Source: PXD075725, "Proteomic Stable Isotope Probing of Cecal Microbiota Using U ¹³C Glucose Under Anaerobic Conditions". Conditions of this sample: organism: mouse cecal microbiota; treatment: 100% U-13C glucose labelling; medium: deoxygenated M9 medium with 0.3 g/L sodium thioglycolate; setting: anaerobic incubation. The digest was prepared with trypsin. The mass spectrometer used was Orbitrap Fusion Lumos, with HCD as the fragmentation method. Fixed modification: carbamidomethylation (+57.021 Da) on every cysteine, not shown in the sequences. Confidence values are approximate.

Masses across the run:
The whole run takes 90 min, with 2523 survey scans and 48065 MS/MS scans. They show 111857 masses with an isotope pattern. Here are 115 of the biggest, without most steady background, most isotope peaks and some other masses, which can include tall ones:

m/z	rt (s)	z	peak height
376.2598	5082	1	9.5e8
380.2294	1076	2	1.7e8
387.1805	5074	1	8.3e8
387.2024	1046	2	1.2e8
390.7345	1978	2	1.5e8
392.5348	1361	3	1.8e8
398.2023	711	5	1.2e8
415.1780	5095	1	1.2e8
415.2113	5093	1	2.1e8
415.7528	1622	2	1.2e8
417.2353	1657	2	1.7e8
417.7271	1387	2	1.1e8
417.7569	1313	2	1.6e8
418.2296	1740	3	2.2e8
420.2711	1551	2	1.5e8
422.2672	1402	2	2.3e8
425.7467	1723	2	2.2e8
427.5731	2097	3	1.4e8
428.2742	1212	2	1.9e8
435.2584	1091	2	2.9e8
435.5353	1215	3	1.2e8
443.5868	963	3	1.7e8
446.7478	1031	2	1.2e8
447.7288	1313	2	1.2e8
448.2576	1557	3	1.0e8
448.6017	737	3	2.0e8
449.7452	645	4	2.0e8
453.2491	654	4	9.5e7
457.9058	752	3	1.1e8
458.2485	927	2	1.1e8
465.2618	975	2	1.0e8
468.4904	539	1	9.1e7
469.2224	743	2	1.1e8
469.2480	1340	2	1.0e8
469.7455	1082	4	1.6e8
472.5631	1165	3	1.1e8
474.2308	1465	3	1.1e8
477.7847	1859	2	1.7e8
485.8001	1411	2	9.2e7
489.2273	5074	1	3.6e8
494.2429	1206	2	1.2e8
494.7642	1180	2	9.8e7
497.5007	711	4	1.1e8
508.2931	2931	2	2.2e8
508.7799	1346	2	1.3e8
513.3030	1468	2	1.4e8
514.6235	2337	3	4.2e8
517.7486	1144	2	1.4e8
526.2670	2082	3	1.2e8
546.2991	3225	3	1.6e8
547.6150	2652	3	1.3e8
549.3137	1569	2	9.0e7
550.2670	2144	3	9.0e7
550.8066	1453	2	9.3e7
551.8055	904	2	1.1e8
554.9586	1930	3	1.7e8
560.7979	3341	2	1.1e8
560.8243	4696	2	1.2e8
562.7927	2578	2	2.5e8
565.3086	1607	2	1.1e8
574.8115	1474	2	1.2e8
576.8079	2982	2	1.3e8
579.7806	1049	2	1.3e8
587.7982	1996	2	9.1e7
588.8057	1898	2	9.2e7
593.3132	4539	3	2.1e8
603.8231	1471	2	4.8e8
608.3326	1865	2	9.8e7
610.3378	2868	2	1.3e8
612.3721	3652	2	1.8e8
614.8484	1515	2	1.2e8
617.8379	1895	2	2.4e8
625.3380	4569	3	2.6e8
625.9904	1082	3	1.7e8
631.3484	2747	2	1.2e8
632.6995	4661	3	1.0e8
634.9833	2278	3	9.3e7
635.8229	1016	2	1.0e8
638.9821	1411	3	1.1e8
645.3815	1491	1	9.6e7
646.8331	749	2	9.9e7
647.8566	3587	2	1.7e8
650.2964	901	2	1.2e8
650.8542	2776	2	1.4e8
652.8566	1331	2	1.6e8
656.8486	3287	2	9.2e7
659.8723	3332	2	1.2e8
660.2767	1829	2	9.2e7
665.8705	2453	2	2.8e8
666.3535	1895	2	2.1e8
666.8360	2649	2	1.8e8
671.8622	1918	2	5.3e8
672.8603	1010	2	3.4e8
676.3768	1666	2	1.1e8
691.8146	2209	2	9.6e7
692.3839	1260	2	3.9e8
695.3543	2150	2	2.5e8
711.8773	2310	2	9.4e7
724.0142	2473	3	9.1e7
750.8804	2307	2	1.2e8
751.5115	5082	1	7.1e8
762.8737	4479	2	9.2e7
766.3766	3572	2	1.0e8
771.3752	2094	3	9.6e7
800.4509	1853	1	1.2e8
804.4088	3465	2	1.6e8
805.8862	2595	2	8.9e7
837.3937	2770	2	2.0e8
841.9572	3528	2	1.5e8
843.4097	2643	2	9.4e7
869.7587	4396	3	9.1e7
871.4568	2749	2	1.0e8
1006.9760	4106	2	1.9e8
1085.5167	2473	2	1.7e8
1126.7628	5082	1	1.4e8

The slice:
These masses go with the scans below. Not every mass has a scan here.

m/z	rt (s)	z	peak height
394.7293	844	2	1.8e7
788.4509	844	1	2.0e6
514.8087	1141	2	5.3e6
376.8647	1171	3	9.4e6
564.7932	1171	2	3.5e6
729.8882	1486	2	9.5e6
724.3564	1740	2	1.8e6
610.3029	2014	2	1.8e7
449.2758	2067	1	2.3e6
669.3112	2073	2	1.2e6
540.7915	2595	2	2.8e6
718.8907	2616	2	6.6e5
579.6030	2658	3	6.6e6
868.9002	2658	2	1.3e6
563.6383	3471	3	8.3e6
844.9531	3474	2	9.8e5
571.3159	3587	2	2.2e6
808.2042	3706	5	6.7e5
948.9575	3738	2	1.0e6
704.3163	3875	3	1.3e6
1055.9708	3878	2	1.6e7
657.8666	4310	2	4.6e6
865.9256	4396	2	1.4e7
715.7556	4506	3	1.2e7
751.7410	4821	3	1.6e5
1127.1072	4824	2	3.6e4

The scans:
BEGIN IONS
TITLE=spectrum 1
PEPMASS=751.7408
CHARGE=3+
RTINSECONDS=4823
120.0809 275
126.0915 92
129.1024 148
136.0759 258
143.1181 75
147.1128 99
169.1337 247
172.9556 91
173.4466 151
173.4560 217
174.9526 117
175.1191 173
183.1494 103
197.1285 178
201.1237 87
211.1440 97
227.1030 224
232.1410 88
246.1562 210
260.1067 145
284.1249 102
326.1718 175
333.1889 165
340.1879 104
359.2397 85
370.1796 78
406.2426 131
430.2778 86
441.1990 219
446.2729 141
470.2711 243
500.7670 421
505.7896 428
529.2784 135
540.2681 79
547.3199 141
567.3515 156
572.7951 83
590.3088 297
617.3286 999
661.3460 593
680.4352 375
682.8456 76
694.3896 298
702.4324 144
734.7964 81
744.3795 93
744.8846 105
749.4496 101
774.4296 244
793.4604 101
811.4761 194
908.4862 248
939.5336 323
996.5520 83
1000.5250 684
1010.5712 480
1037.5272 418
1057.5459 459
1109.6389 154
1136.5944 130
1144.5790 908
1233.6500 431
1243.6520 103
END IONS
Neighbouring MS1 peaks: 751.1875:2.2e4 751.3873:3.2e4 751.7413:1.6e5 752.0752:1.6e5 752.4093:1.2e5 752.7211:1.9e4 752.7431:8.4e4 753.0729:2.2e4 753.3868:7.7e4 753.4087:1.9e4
Top hit: IPLVSAVMQAVSGPELACALAR
Certainty: 99%
Peak identities: y11 (1144.58), y9 (1000.53), y6 (661.35), b10 (1010.57), y10 (1057.55), y9++ (500.77), b7 (680.44), b9 (939.53), y5 (590.31), y7 (774.43), internal PE (227.10), y2 (246.16), b8 (811.48), y1 (175.12), internal PLVSAV (567.35), b11 (1109.64), internal MQ (260.11), y10++ (529.28), internal PEL (340.19), y12 (1243.65), a2 (183.15), internal GPE (284.12), b8-H2O (793.46), b2 (211.14), y4 (430.28), y3 (359.24), y11++ (572.80)

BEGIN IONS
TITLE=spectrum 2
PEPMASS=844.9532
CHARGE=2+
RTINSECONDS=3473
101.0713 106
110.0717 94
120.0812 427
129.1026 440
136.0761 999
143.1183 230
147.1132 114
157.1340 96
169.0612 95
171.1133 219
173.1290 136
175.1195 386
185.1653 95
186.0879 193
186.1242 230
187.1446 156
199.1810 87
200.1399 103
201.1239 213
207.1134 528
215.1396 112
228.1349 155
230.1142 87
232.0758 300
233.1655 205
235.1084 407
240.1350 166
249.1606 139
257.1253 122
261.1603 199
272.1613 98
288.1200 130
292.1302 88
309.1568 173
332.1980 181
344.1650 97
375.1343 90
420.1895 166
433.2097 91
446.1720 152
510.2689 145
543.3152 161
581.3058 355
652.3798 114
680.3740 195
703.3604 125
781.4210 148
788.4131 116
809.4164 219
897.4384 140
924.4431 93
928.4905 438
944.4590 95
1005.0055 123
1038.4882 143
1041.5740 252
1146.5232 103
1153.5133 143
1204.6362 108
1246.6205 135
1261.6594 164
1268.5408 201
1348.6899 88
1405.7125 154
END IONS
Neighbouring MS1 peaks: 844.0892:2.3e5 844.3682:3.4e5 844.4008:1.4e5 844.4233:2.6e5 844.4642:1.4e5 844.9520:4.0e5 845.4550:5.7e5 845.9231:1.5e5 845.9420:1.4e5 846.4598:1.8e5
Top hit: IGIGSGYIFETTFKR
Certainty: 99%
Peak identities: imm(Y) (136.08), y7 (928.49), imm(F) (120.08), y1 (175.12), y8 (1041.57), a2 (143.12), b2 (171.11), y10 (1261.66), internal GIG (228.13), y12 (1405.71), y6 (781.42), y12++ (703.36), y14++ (788.41), y5 (652.38), y9 (1204.64), y11 (1348.69)

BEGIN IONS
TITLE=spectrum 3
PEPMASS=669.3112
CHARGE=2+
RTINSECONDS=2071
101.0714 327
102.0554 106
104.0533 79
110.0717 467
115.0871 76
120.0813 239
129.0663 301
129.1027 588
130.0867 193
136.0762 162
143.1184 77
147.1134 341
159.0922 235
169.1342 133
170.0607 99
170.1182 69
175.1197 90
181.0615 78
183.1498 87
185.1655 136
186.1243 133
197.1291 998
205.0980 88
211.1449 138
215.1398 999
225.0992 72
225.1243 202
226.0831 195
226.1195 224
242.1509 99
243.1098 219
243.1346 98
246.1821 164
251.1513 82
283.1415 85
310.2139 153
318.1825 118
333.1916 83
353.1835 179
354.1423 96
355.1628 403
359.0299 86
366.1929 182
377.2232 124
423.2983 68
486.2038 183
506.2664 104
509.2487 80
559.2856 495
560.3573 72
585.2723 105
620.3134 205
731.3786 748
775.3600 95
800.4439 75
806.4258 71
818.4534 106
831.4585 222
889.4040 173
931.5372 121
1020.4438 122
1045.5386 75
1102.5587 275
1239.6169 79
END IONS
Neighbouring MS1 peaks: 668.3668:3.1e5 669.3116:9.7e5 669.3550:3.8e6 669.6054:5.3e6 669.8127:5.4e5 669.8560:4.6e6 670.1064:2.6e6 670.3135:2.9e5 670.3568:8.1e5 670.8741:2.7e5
Top hit: unassigned
Several fragments fit a peptide of similar m/z: EIQNQTNGKPLVLHGGSGIPQEMVK, charge 4, m/z 669.36; its peaks: y1 (147.11), b2 (243.13), y2 (246.18), y3 (377.22), y4 (506.27), y6 (731.38), y10 (1045.54), y11 (1102.56), y12 (1239.62)

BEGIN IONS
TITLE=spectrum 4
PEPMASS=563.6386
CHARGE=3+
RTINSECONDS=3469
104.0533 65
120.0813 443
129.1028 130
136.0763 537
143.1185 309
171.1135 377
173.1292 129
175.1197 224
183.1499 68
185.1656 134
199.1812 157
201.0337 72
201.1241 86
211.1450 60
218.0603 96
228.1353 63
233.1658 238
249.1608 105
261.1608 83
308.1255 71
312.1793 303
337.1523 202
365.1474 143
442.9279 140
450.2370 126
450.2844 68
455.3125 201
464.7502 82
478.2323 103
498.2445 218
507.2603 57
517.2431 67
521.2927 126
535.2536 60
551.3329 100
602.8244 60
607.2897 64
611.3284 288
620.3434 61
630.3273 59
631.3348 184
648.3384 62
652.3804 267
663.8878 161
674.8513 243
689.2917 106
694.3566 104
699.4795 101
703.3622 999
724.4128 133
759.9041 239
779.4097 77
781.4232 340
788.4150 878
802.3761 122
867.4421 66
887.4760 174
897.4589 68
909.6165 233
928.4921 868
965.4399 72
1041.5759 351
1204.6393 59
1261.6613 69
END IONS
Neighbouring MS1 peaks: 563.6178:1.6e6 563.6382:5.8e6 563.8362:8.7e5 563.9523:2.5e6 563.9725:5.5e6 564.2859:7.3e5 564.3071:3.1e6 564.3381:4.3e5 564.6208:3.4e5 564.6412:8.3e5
Same neutral mass as scan 2, in a different charge state and at about the same time. Recurring here: scan 2's y5, y6, y7, y8, y9, y10, y12++ and y14++.
Top hit: IGIGSGYIFETTFKR
Certainty: 99%
Peak identities: y12++ (703.36), y14++ (788.42), y7 (928.49), imm(Y) (136.08), imm(F) (120.08), b2 (171.11), y8 (1041.58), y6 (781.42), a2 (143.12), y5 (652.38), y11++ (674.85), y13++ (759.90), internal IF-CO (233.17), y1 (175.12), y10++ (631.33), internal GSGY (365.15), y8++ (521.29), y12-H2O++ (694.36), y4 (551.33), internal IF (261.16), y7++ (464.75), y14-H2O++ (779.41), internal SGY (308.13), y10 (1261.66), y3 (450.28), internal GIG (228.14), b7 (648.34), a7 (620.34), y9++ (602.82), y9 (1204.64), b7-H2O (630.33)

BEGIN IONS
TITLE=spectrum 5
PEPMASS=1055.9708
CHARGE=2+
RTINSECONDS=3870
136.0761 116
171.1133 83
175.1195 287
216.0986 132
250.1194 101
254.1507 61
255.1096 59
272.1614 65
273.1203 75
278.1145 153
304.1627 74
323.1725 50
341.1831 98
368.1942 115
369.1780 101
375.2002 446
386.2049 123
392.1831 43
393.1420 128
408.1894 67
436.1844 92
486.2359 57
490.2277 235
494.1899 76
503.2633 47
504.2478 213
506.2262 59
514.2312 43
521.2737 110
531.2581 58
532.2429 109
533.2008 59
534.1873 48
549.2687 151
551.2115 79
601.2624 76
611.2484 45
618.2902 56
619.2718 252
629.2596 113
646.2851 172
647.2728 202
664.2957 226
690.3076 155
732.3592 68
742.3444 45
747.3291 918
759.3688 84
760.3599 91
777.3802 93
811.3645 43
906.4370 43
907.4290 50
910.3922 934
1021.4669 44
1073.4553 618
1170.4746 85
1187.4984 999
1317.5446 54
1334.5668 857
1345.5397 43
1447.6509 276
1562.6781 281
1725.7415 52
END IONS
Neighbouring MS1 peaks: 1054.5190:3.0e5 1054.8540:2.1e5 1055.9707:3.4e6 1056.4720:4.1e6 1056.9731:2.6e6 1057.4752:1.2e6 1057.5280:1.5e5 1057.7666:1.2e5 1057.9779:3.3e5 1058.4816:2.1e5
Top hit: LGTNYDLFNYYGAEDAER
Certainty: 98%
Peak identities: y10 (1187.50), y8 (910.39), y7 (747.33), y11 (1334.57), y9 (1073.46), y3 (375.20), y1 (175.12), y13 (1562.68), y12 (1447.65), y5 (619.27), y4 (490.23), b6 (664.30), b6-NH3 (647.27), b6-H2O (646.29), y6 (690.31), internal NY (278.11), b5 (549.27), internal TN (216.10), internal NYD (393.14), b4 (386.20), imm(Y) (136.08), b4-H2O (368.19), a5 (521.27), b5-NH3 (532.24), b4-NH3 (369.18), internal NY-CO (250.12), b7 (777.38), internal GTNY (436.18), b7-NH3 (760.36), y10-NH3 (1170.47), b7-H2O (759.37), b2 (171.11), internal TNYD (494.19), y5-H2O (601.26), internal GTN (273.12), y2 (304.16), b3 (272.16), b3-H2O (254.15), internal GTN-H2O (255.11), internal NYDL (506.23), b5-H2O (531.26), y11-NH3 (1317.54), y14 (1725.74), b8-NH3 (907.43), b9-NH3 (1021.47), b8-H2O (906.44), internal YDL (392.18)

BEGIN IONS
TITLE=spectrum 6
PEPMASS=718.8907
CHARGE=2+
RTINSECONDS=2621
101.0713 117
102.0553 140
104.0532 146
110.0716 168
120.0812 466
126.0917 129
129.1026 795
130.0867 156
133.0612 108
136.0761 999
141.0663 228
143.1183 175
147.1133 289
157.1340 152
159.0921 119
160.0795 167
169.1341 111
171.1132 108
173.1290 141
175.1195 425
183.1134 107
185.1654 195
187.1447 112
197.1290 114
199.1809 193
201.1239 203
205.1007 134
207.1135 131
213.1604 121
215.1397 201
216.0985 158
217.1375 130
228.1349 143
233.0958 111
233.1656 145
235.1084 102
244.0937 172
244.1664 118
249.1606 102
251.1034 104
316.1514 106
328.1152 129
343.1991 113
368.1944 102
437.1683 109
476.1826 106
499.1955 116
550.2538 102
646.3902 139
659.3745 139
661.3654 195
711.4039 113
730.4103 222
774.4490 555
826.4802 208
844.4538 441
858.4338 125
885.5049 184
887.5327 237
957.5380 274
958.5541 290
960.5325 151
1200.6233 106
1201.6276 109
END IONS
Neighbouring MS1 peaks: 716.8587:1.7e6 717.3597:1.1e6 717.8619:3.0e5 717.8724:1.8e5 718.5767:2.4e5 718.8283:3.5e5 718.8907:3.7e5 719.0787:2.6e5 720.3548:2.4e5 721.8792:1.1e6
Top hit: none found

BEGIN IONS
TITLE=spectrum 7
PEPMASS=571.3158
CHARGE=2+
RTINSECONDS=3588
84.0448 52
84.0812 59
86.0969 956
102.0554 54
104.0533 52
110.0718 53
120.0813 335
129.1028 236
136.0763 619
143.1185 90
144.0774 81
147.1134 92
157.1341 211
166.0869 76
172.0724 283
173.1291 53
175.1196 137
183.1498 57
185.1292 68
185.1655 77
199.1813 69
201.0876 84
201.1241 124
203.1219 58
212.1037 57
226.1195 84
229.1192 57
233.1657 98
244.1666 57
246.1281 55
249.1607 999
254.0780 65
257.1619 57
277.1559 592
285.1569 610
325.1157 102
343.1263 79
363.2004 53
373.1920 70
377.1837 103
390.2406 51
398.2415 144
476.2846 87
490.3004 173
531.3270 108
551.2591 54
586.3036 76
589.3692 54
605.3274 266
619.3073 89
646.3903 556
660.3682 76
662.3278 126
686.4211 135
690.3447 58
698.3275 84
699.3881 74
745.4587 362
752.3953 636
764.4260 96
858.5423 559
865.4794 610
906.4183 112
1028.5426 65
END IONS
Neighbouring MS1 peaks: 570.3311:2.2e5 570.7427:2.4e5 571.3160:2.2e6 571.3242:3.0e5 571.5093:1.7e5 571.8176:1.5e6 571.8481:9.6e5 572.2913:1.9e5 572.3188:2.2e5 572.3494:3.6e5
Top hit: LYIFDTTLR
Certainty: 99%
Peak identities: a2 (249.16), imm(L/I) (86.10), y6 (752.40), imm(Y) (136.08), y7 (865.48), b2 (277.16), imm(F) (120.08), y5 (605.33), y4 (490.30), y1 (175.12), y8 (1028.54), b3 (390.24)

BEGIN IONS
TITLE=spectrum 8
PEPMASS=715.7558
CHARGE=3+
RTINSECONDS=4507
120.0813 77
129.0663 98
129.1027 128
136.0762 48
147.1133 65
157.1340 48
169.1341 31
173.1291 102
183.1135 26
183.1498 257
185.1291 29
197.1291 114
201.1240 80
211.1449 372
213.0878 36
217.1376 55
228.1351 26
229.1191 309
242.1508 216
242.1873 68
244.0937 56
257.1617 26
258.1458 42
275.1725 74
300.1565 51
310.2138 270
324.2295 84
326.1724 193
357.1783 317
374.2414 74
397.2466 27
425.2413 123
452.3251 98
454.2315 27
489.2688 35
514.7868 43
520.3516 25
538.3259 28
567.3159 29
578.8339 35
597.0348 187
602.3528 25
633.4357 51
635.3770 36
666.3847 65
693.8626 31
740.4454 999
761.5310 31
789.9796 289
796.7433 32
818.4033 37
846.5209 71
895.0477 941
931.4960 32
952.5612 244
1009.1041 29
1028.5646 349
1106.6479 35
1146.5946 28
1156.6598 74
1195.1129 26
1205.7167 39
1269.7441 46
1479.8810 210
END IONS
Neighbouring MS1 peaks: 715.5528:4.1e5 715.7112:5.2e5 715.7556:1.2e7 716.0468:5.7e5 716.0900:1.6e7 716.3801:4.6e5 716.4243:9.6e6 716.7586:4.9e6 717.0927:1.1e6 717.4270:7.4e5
Top hit: GALDPIVPILKPSEILDVQK
Certainty: 99%
Peak identities: y13++ (740.45), y16++ (895.05), internal PI (211.14), y9 (1028.56), b4 (357.18), internal LD (229.12), y14++ (789.98), internal PIV (310.21), internal PI-CO (183.15), y17++ (952.56), b3 (242.15), y13 (1479.88), internal LDP (326.17), y1-H2O (129.10), internal DPIV (425.24), internal VP (197.13), internal PILK (452.33), b2 (129.07), internal PIL (324.23), internal LD-CO (201.12), y3 (374.24), y10 (1156.66), y2 (275.17), y15++ (846.52), internal LK (242.19), b7 (666.38), y1 (147.11), internal PIVPIL (633.44), internal ALD (300.16), internal AL-CO (157.13), y11 (1269.74), y9++ (514.79), y2-NH3 (258.15), y11++ (635.38), internal DP (213.09), y10++ (578.83), y4 (489.27), internal VP-CO (169.13), b6 (567.32), internal AL (185.13), y18++ (1009.10), b5 (454.23), y2-H2O (257.16), internal VQ (228.14), y5 (602.35), internal PIVPI (520.35)

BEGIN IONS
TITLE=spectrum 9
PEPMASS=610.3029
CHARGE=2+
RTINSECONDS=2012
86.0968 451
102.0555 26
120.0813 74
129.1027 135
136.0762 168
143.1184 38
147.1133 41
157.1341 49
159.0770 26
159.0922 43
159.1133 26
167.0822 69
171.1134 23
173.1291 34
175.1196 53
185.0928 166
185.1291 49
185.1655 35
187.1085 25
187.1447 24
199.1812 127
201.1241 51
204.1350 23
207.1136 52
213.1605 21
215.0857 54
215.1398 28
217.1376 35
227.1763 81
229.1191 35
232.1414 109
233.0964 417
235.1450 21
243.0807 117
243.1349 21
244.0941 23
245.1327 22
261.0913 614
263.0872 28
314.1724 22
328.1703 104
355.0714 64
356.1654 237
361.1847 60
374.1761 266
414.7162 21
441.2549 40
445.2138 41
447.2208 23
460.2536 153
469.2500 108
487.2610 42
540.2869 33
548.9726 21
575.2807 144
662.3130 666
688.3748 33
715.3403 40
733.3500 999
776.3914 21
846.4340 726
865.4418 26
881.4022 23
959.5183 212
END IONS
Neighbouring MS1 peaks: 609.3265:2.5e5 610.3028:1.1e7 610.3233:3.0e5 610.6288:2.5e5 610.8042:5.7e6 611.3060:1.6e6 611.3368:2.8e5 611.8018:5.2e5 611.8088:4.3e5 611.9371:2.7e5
Top hit: EMILASDVEGR
Certainty: 99%
Peak identities: y7 (733.35), y8 (846.43), y6 (662.31), b2 (261.09), imm(L/I) (86.10), a2 (233.10), b3 (374.18), b3-H2O (356.17), y9 (959.52), y4 (460.25), y5 (575.28), internal IL-CO (199.18), b2-H2O (243.08), y2 (232.14), b4-H2O (469.25), internal IL (227.18), y3 (361.18), y1 (175.12), internal VE-CO (201.12), internal LA-CO (157.13), internal LA (185.13), b4 (487.26), y7-H2O (715.34), internal MI-CO (217.14), internal VE (229.12), b5-H2O (540.29), internal AS (159.08), a1 (102.06), internal MI (245.13), y8-H2O++ (414.72)

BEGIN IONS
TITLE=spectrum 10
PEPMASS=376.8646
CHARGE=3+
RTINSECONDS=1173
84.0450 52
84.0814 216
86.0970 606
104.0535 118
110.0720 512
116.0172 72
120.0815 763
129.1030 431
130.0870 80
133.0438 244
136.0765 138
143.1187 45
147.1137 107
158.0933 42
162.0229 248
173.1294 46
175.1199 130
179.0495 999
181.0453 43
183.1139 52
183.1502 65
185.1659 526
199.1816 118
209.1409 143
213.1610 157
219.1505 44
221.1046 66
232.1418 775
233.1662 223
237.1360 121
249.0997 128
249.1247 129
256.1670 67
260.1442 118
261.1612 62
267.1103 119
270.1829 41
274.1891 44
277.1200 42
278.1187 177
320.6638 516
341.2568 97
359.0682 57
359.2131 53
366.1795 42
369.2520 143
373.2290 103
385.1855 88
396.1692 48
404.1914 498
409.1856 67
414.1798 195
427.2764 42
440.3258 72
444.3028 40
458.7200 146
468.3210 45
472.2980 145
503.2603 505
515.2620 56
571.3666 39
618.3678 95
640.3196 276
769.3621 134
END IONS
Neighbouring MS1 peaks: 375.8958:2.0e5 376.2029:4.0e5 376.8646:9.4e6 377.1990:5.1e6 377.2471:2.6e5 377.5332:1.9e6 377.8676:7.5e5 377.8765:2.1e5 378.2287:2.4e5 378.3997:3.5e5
Top hit: VLFEHVGDGR
Certainty: 99%
Peak identities: y2 (232.14), imm(F) (120.08), imm(L/I) (86.10), a2 (185.17), y6++ (320.66), imm(H) (110.07), y5 (503.26), y4 (404.19), y6 (640.32), internal LF-CO (233.17), internal FEH (414.18), b2 (213.16), y8++ (458.72), internal HV-CO (209.14), y7 (769.36), y1 (175.12), internal FE-CO (249.12), internal EH-H2O (249.10), internal HV (237.14), internal EH (267.11), y7++ (385.19), internal HVGD (409.19), internal LF (261.16), y9++ (515.26), imm(E-H2O) (84.05), internal FEH-H2O (396.17), internal EHV (366.18), internal FE (277.12), y1-NH3 (158.09)

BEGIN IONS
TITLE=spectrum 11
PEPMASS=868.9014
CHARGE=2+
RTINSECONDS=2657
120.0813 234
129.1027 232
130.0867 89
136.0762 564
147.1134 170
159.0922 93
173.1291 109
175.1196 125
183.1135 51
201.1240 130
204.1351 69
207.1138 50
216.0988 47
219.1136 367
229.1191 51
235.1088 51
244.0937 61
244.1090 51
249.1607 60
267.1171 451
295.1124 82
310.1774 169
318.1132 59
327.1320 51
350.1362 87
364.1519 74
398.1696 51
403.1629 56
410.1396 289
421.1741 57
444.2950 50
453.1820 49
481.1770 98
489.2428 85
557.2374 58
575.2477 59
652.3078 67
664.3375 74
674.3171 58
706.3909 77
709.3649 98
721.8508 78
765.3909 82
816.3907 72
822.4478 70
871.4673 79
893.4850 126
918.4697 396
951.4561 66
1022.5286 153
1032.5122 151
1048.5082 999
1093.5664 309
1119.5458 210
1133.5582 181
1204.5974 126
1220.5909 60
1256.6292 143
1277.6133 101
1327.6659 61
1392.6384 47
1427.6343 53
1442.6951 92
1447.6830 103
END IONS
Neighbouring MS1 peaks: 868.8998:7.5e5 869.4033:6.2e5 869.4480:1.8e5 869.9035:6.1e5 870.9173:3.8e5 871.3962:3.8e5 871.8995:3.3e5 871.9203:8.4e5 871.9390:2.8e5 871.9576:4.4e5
Top hit: YMDAYAEAIRNEYK
Certainty: 99%
Peak identities: imm(Y) (136.08), a2 (267.12), y9 (1093.57), b3 (410.14), y1-H2O (129.10), y1 (147.11), y2 (310.18), y8 (1022.53), y10 (1256.63), y7 (893.49), b4 (481.18), y5 (709.36), y12 (1442.70), y1-NH3 (130.09), internal DAY (350.14), b2 (295.11), y12++ (721.85), internal YAE (364.15), y11++ (664.34), y6 (822.45), y11 (1327.67), internal MDA (318.11), internal DAYA (421.17), b12 (1427.63), a4 (453.18)

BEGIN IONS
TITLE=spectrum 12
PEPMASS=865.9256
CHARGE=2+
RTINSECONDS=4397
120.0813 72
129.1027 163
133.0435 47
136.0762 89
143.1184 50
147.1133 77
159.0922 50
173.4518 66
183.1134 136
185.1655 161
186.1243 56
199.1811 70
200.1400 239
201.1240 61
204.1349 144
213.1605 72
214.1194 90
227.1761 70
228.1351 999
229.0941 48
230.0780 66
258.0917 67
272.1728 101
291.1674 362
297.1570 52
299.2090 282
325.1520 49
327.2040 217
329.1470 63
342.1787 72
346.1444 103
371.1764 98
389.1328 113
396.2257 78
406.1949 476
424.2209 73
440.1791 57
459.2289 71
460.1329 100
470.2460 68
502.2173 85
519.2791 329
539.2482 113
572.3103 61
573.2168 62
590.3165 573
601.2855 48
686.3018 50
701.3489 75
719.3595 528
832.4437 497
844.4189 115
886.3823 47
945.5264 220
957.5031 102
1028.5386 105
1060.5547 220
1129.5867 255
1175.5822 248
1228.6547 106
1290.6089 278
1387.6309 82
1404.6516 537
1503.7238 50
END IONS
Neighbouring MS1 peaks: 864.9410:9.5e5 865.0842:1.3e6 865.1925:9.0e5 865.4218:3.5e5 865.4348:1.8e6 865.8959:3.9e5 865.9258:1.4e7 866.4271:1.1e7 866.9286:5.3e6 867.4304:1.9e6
Top hit: GGLVNDDDLLEALDSGK
Certainty: 99%
Peak identities: b3 (228.14), y6 (590.32), y13 (1404.65), y7 (719.36), y8 (832.44), y4 (406.19), y3 (291.17), y5 (519.28), a4 (299.21), y12 (1290.61), y11 (1175.58), a3 (200.14), y10 (1060.55), y9 (945.53), b4 (327.20), y1-H2O (129.10), internal LV-CO (185.17), y2 (204.13), b6-NH3 (539.25), internal NDDD (460.13), internal VN (214.12), y13-NH3 (1387.63), y1 (147.11), y7-H2O (701.35), b5-NH3 (424.22), internal LV (213.16), internal LL-CO (199.18), internal LL (227.18), internal ND (230.08), internal VND (329.15), y6-H2O (572.31), y2-H2O (186.12), y14 (1503.72)

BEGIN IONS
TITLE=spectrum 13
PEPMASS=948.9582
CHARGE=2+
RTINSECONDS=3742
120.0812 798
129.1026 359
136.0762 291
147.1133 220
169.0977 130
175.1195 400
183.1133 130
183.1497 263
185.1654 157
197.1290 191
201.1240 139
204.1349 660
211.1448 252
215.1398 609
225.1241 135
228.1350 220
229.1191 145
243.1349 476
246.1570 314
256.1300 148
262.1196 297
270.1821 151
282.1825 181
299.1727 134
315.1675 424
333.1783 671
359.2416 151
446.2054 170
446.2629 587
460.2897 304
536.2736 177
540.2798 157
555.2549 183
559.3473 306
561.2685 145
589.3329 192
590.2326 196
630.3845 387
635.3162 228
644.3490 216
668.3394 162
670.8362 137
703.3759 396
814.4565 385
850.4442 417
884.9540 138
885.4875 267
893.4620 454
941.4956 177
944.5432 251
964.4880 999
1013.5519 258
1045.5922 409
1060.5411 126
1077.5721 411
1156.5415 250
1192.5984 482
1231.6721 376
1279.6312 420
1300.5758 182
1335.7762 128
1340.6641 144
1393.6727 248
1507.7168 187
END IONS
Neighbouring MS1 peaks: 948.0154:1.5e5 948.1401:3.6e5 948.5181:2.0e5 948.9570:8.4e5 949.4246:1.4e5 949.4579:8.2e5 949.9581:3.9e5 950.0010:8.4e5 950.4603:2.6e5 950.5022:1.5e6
Top hit: ELFNNSDINFNETLAR
Certainty: 99%
Peak identities: y8 (964.49), imm(F) (120.08), a2 (215.14), y10 (1192.60), b2 (243.13), y11 (1279.63), y7 (850.44), y9 (1077.57), y1 (175.12), y6 (703.38), y2 (246.16), y4 (460.29), y12 (1393.67), y5 (589.33), y13 (1507.72), y3 (359.24), b2-H2O (225.12), y9-NH3 (1060.54)

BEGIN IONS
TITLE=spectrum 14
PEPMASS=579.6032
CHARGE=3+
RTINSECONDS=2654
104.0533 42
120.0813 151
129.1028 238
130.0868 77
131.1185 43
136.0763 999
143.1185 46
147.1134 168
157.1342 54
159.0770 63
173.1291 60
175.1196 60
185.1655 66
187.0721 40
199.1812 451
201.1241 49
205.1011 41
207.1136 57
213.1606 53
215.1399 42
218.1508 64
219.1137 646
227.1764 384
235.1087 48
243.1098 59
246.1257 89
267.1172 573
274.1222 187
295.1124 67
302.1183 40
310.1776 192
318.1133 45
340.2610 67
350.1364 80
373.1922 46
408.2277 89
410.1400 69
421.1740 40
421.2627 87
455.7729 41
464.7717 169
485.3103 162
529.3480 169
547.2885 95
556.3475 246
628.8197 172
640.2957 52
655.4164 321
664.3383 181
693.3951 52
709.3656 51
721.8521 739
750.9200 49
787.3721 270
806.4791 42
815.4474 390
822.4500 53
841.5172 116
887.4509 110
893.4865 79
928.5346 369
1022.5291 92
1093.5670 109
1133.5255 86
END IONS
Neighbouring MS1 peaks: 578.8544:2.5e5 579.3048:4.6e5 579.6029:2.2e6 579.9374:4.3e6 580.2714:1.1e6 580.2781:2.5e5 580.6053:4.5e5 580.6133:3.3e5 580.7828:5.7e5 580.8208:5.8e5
The same neutral mass as scan 11, in a different charge state and at about the same time. Recurring here: scan 11's y2, y5, y6, y7, y8, y9, y11++ and y12++.
Top hit: YMDAYAEAIRNEYK
Certainty: 99%
Peak identities: imm(Y) (136.08), y12++ (721.85), a2 (267.12), y13++ (787.37), y1-H2O (129.10), y2 (310.18), y11++ (664.34), y10++ (628.82), y1 (147.11), y9 (1093.57), y9++ (547.29), y8 (1022.53), internal DAY (350.14), y7 (893.49), y1-NH3 (130.09), b3 (410.14), b2 (295.11), internal DA-CO (159.08), internal AY-CO (207.11), y6 (822.45), y5 (709.37), internal AY (235.11), internal MDA (318.11), imm(M) (104.05), internal DAYA (421.17), internal DA (187.07)

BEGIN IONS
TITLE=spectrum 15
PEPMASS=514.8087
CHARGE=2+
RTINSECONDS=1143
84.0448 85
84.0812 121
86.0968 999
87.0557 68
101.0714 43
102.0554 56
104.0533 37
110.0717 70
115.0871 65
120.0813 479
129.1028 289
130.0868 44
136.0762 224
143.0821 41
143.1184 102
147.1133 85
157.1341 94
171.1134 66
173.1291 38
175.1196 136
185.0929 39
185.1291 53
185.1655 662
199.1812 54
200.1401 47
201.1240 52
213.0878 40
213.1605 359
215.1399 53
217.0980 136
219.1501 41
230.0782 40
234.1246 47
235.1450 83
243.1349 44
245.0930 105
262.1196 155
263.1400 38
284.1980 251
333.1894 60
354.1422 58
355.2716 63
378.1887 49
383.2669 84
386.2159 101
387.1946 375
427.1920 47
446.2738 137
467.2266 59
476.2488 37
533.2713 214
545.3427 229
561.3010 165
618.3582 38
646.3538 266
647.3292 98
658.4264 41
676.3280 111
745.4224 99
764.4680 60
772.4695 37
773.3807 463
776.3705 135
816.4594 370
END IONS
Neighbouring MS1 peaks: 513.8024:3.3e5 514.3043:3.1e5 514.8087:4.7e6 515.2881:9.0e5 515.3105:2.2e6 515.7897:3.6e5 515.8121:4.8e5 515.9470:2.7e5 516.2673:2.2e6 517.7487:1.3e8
Top hit: IVAVLGSNGKA
Certainty: 99%
Peak identities: imm(L/I) (86.10), a2 (185.17), y9 (816.46), b2 (213.16), y7 (646.35), b3 (284.20), y6 (533.27), imm(K-NH3) (84.08), y8 (745.42), b4 (383.27), imm(N) (87.06), a4 (355.27), y2-NH3 (201.12), y2-H2O (200.14), y5 (476.25)

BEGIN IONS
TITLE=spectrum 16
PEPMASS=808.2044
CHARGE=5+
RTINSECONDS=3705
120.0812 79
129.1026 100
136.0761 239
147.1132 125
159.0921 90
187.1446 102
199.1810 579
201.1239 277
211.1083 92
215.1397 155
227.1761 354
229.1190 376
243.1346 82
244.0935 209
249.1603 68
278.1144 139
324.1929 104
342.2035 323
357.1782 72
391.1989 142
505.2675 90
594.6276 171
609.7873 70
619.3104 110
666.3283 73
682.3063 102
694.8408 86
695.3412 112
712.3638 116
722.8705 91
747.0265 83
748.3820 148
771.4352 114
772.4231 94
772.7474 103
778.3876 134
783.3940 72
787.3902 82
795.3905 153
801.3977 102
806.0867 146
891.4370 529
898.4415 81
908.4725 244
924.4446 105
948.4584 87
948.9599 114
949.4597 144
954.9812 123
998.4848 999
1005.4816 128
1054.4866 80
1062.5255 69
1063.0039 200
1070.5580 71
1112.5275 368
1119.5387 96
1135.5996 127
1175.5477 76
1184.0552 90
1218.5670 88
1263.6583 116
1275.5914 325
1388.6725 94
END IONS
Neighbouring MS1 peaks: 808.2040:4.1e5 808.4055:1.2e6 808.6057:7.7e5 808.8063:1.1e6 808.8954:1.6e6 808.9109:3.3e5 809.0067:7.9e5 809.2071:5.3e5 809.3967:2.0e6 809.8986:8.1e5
Top hit: LILTNYPENKEEIIEIDNNPENLEEGKHPMPFTR
Certainty: 90%
Peak identities: a2 (199.18), y15++ (891.44), b2 (227.18), imm(Y) (136.08), y15+++ (594.63), y6 (748.38), y16++ 2nd isotope (949.46), y13++ (778.39), y17++ (1005.48), y12-H2O++ (712.36), y16++ isotope (948.96), y19++ (1119.54), b12++ (722.87), y20++ (1184.06), y16++ (948.46), y18-NH3++ (1054.49), imm(F) (120.08), y20-NH3++ (1175.55), internal ENL (357.18), y9 (1070.56)

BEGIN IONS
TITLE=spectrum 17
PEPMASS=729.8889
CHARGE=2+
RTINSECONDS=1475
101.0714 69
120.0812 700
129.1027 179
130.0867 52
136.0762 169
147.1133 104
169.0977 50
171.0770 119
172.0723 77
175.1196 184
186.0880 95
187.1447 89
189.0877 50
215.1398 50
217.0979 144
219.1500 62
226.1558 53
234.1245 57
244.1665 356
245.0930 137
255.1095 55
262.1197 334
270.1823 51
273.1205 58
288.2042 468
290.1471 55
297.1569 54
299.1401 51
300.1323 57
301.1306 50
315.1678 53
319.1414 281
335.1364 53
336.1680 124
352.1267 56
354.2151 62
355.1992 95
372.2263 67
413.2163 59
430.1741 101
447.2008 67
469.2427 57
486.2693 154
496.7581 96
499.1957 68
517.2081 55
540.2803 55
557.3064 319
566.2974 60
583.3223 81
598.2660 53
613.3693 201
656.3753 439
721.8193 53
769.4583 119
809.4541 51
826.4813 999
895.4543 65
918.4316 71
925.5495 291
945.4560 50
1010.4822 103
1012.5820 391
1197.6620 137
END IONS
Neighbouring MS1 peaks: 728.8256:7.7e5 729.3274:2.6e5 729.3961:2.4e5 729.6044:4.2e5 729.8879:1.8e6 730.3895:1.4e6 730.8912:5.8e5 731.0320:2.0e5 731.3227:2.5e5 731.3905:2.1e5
Top hit: FNGQSVGIVANQPK
Certainty: 99%
Peak identities: y8 (826.48), imm(F) (120.08), y6 (656.38), y10 (1012.58), y2 (244.17), b2 (262.12), y5 (557.31), y9 (925.55), b3 (319.14), y1-H2O (129.10), y4 (486.27), y12 (1197.66), b2-NH3 (245.09), y7 (769.46), y1 (147.11), b4-NH3 (430.17), y3-NH3 (355.20), internal GQ (186.09), internal NG (172.07), imm(Q) (101.07), b4 (447.20), y3 (372.23), y3-H2O (354.22), internal VANQ (413.22), internal GQS (273.12), a2 (234.12), y4-NH3 (469.24), internal NGQ (300.13), y5-NH3 (540.28), internal GQS-H2O (255.11), b5-NH3 (517.21), internal QSV-H2O (297.16), internal QSV (315.17), y2-H2O (226.16), y1-NH3 (130.09), y8-NH3 (809.45), internal VGI (270.18), b3-H2O (301.13)

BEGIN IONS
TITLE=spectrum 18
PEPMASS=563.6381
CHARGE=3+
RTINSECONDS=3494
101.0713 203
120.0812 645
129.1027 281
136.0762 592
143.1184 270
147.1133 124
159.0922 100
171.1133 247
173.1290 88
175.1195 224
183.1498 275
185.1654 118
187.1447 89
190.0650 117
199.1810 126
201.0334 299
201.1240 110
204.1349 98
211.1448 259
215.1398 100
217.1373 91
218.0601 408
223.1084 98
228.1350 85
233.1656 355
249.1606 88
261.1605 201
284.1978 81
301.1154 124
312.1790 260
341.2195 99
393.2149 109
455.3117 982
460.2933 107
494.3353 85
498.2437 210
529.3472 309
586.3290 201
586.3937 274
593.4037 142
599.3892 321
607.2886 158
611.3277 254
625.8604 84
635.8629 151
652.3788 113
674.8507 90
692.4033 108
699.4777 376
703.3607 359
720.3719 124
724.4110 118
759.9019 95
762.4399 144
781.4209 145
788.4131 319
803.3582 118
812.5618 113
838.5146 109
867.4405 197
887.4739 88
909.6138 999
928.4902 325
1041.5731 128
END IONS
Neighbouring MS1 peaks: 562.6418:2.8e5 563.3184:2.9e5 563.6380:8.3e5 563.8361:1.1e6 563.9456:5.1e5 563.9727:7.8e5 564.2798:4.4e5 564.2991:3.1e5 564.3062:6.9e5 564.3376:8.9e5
Same neutral mass as scan 2, in a different charge state and at about the same time. The peaks in common include scan 2's b2, y1, y5, y6, y7, y8, y12++ and y14++.
Top hit: IGIGSGYIFETTFKR
Certainty: 99%
Peak identities: imm(F) (120.08), imm(Y) (136.08), y12++ (703.36), y7 (928.49), y14++ (788.41), a2 (143.12), b2 (171.11), y1 (175.12), y6 (781.42), y8 (1041.57), y5 (652.38), b4 (341.22), y13++ (759.90), y11++ (674.85), internal GIG (228.14), b3 (284.20)

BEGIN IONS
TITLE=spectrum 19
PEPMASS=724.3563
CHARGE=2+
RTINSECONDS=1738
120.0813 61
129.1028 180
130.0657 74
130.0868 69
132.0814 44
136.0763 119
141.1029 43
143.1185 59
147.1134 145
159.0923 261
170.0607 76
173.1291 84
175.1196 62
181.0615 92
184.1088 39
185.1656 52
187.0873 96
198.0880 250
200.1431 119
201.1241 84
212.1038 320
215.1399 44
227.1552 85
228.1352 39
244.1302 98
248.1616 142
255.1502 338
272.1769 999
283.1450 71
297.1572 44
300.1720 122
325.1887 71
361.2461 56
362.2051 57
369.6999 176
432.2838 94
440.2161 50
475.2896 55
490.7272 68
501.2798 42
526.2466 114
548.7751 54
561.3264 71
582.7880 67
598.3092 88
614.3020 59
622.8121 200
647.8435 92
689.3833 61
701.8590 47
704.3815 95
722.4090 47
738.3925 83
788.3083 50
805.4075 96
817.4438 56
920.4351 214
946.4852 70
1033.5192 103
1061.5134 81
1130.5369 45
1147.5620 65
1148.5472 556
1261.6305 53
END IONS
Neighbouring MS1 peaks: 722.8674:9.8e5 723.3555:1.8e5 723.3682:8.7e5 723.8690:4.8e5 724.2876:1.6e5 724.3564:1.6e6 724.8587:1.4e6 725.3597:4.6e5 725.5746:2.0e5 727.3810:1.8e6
Top hit: WISDEQQEALTK
Certainty: 99%
Peak identities: a2 (272.18), y10 (1148.55), imm(W) (159.09), y11-NH3++ (622.81), y1-H2O (129.10), y1 (147.11), y2 (248.16), b2 (300.17), y4 (432.28), y9 (1061.51), y5 (561.33), y8 (946.49), y1-NH3 (130.09), y6 (689.38), y7 (817.44), y3 (361.25), y11 (1261.63), y10-H2O (1130.54), internal LT (215.14)
Likely co-fragmented peptide: LSPNIDTNDLNTK, charge 2, m/z 722.87; its peaks: b2 (201.12), y3 (362.21), y4 (475.29), y7 (805.41), y8 (920.44), y9 (1033.52), y10 (1147.56)

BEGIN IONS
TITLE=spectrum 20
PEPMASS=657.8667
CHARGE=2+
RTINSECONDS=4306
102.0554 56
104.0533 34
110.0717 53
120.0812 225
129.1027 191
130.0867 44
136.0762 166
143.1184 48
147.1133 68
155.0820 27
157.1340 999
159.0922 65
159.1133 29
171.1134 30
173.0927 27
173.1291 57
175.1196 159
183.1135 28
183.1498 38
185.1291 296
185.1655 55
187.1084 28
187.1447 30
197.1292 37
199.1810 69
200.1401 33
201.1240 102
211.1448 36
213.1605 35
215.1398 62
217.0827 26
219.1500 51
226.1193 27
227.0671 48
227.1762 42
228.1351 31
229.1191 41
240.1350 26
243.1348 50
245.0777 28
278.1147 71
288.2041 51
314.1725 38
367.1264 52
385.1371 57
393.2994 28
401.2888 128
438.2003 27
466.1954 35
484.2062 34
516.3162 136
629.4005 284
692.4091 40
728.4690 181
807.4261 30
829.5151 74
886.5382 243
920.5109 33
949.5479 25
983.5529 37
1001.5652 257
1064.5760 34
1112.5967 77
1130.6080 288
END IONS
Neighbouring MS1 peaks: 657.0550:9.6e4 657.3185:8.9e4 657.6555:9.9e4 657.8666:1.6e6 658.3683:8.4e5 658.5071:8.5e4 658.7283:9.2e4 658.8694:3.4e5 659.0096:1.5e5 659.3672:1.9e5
Top hit: AIEDGTVLDLLR
Certainty: 99%
Peak identities: a2 (157.13), b2 (185.13), y10 (1130.61), y5 (629.40), y9 (1001.57), y8 (886.54), y6 (728.47), y1 (175.12), y4 (516.32), y3 (401.29), internal TV (201.12), y10-H2O (1112.60), y7 (829.52), internal LL-CO (199.18), internal IE-CO (215.14), internal TV-CO (173.13), imm(E) (102.06), internal VL-CO (185.17), y2 (288.20), internal IE (243.13), internal ED-H2O (227.07), internal LL (227.18), internal LD (229.12), b3 (314.17), y9-H2O (983.55), internal VL (213.16), internal ED (245.08), internal TV-H2O (183.11), internal ED-CO (217.08)

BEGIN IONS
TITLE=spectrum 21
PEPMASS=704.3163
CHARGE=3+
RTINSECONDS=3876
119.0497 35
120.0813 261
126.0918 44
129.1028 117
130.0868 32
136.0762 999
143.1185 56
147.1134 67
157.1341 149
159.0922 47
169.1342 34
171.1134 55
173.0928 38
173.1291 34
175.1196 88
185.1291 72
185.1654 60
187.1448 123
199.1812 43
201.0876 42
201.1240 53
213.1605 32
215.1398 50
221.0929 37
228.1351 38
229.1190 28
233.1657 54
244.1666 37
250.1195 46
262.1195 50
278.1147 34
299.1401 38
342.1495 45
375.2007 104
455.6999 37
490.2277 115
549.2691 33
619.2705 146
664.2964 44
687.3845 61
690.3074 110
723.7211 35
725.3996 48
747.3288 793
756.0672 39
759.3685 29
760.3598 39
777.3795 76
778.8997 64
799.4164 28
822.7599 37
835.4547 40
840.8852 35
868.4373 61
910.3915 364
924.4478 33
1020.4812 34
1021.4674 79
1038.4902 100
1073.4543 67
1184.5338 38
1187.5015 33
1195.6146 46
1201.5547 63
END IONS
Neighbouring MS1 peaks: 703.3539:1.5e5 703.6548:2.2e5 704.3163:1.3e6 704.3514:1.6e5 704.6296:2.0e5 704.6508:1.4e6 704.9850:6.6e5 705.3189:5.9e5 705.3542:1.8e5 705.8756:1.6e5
The same neutral mass as scan 5, in a different charge state and at about the same time. Shared peaks include that scan's y3, y4, y5, y6, y7, y8, y9 and y10.
Top hit: LGTNYDLFNYYGAEDAER
Certainty: 99%
Peak identities: imm(Y) (136.08), y7 (747.33), y8 (910.39), imm(F) (120.08), y5 (619.27), y4 (490.23), y6 (690.31), y3 (375.20), b9 (1038.49), y1 (175.12), b9-NH3 (1021.47), b7 (777.38), y9 (1073.45), b10 (1201.55), a2 (143.12), b2 (171.11), internal DL-CO (201.12), internal FN (262.12), internal NY-CO (250.12), b6 (664.30), internal AE (201.09), b7-NH3 (760.36), b10-NH3 (1184.53), internal AE-CO (173.09), y8++ (455.70), internal YG (221.09), a3 (244.17), internal NY (278.11), b9-H2O (1020.48), y10 (1187.50), b5 (549.27), b8 (924.45), b7-H2O (759.37), internal DL (229.12)

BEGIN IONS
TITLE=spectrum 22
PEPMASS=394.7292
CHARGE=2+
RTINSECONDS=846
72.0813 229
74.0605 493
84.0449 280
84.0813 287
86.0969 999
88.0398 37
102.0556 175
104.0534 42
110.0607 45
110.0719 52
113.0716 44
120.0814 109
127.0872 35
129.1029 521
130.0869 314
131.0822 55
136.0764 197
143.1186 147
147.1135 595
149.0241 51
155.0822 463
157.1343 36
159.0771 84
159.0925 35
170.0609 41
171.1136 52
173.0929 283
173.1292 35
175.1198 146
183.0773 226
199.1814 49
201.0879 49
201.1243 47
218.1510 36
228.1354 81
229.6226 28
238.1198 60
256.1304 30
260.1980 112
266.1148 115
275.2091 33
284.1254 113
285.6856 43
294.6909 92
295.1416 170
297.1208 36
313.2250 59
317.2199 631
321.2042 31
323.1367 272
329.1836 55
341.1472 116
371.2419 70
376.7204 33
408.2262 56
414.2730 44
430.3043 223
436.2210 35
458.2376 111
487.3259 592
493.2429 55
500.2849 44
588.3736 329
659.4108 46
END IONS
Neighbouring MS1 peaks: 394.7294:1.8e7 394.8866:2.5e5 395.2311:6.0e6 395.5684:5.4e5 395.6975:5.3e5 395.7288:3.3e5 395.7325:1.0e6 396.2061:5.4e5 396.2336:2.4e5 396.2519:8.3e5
Top hit: EATGLGLK
Certainty: 98%
Peak identities: imm(L/I) (86.10), y3 (317.22), y1 (147.11), y5 (487.33), y1-H2O (129.10), imm(T) (74.06), y6 (588.37), y1-NH3 (130.09), imm(K-NH3) (84.08), a2 (173.09), imm(E-H2O) (84.04), b2-H2O (183.08), y4 (430.30), a1 (102.06), internal GL-CO (143.12), b4-H2O (341.15), b3-H2O (284.13), y2 (260.20), y6++ (294.69), internal TG (159.08), internal GLG (228.14), internal TG-CO (131.08), internal TGLG (329.18), internal GL (171.11), b2 (201.09), y7 (659.41), y6-H2O++ (285.69), y7-H2O++ (321.20)

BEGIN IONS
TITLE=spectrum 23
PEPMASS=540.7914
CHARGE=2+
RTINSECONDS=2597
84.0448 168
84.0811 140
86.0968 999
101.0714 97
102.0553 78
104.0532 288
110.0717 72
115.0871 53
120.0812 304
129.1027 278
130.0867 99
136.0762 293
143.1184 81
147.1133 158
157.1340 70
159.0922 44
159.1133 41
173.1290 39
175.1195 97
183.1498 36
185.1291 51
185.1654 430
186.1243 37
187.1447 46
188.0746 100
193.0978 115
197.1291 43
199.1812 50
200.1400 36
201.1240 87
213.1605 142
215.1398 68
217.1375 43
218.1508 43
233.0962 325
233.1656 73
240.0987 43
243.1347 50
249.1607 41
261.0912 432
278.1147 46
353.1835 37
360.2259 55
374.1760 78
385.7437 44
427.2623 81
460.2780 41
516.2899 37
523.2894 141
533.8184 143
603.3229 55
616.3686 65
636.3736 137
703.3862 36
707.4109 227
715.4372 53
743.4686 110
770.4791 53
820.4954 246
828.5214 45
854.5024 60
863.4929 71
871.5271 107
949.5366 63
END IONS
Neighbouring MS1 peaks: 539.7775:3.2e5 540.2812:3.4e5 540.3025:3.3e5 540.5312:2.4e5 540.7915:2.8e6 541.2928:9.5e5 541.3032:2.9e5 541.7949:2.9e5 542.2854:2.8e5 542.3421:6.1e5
Top hit: MELAIYNVK
Certainty: 99%
Peak identities: imm(L/I) (86.10), b2 (261.09), a2 (233.10), imm(Y) (136.08), imm(M) (104.05), y1-H2O (129.10), y7 (820.50), y6 (707.41), imm(E-H2O) (84.04), y1 (147.11), y4 (523.29), imm(K-NH3) (84.08), y5 (636.37), y1-NH3 (130.09), imm(E) (102.06), b3 (374.18), internal LA-CO (157.13), internal EL-CO (215.14), y8 (949.54), y3 (360.23), internal LA (185.13), internal EL (243.13), internal YN (278.11)

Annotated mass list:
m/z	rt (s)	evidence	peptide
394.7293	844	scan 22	EATGLGLK
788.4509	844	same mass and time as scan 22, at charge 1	EATGLGLK
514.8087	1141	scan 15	IVAVLGSNGKA
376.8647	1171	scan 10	VLFEHVGDGR
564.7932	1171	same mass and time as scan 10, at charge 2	VLFEHVGDGR
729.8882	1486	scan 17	FNGQSVGIVANQPK
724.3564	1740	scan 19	WISDEQQEALTK
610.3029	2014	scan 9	EMILASDVEGR
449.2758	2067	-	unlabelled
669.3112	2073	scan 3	unlabelled
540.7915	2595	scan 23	MELAIYNVK
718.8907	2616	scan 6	unlabelled
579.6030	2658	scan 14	YMDAYAEAIRNEYK
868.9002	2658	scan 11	YMDAYAEAIRNEYK
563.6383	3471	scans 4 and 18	IGIGSGYIFETTFKR
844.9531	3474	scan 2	IGIGSGYIFETTFKR
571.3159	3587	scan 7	LYIFDTTLR
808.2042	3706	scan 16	LILTNYPENKEEIIEIDNNPENLEEGKHPMPFTR
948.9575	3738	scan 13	ELFNNSDINFNETLAR
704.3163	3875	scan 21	LGTNYDLFNYYGAEDAER
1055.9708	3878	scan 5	LGTNYDLFNYYGAEDAER
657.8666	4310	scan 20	AIEDGTVLDLLR
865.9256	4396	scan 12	GGLVNDDDLLEALDSGK
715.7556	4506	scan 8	GALDPIVPILKPSEILDVQK
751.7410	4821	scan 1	IPLVSAVMQAVSGPELACALAR
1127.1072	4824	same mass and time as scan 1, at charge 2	IPLVSAVMQAVSGPELACALAR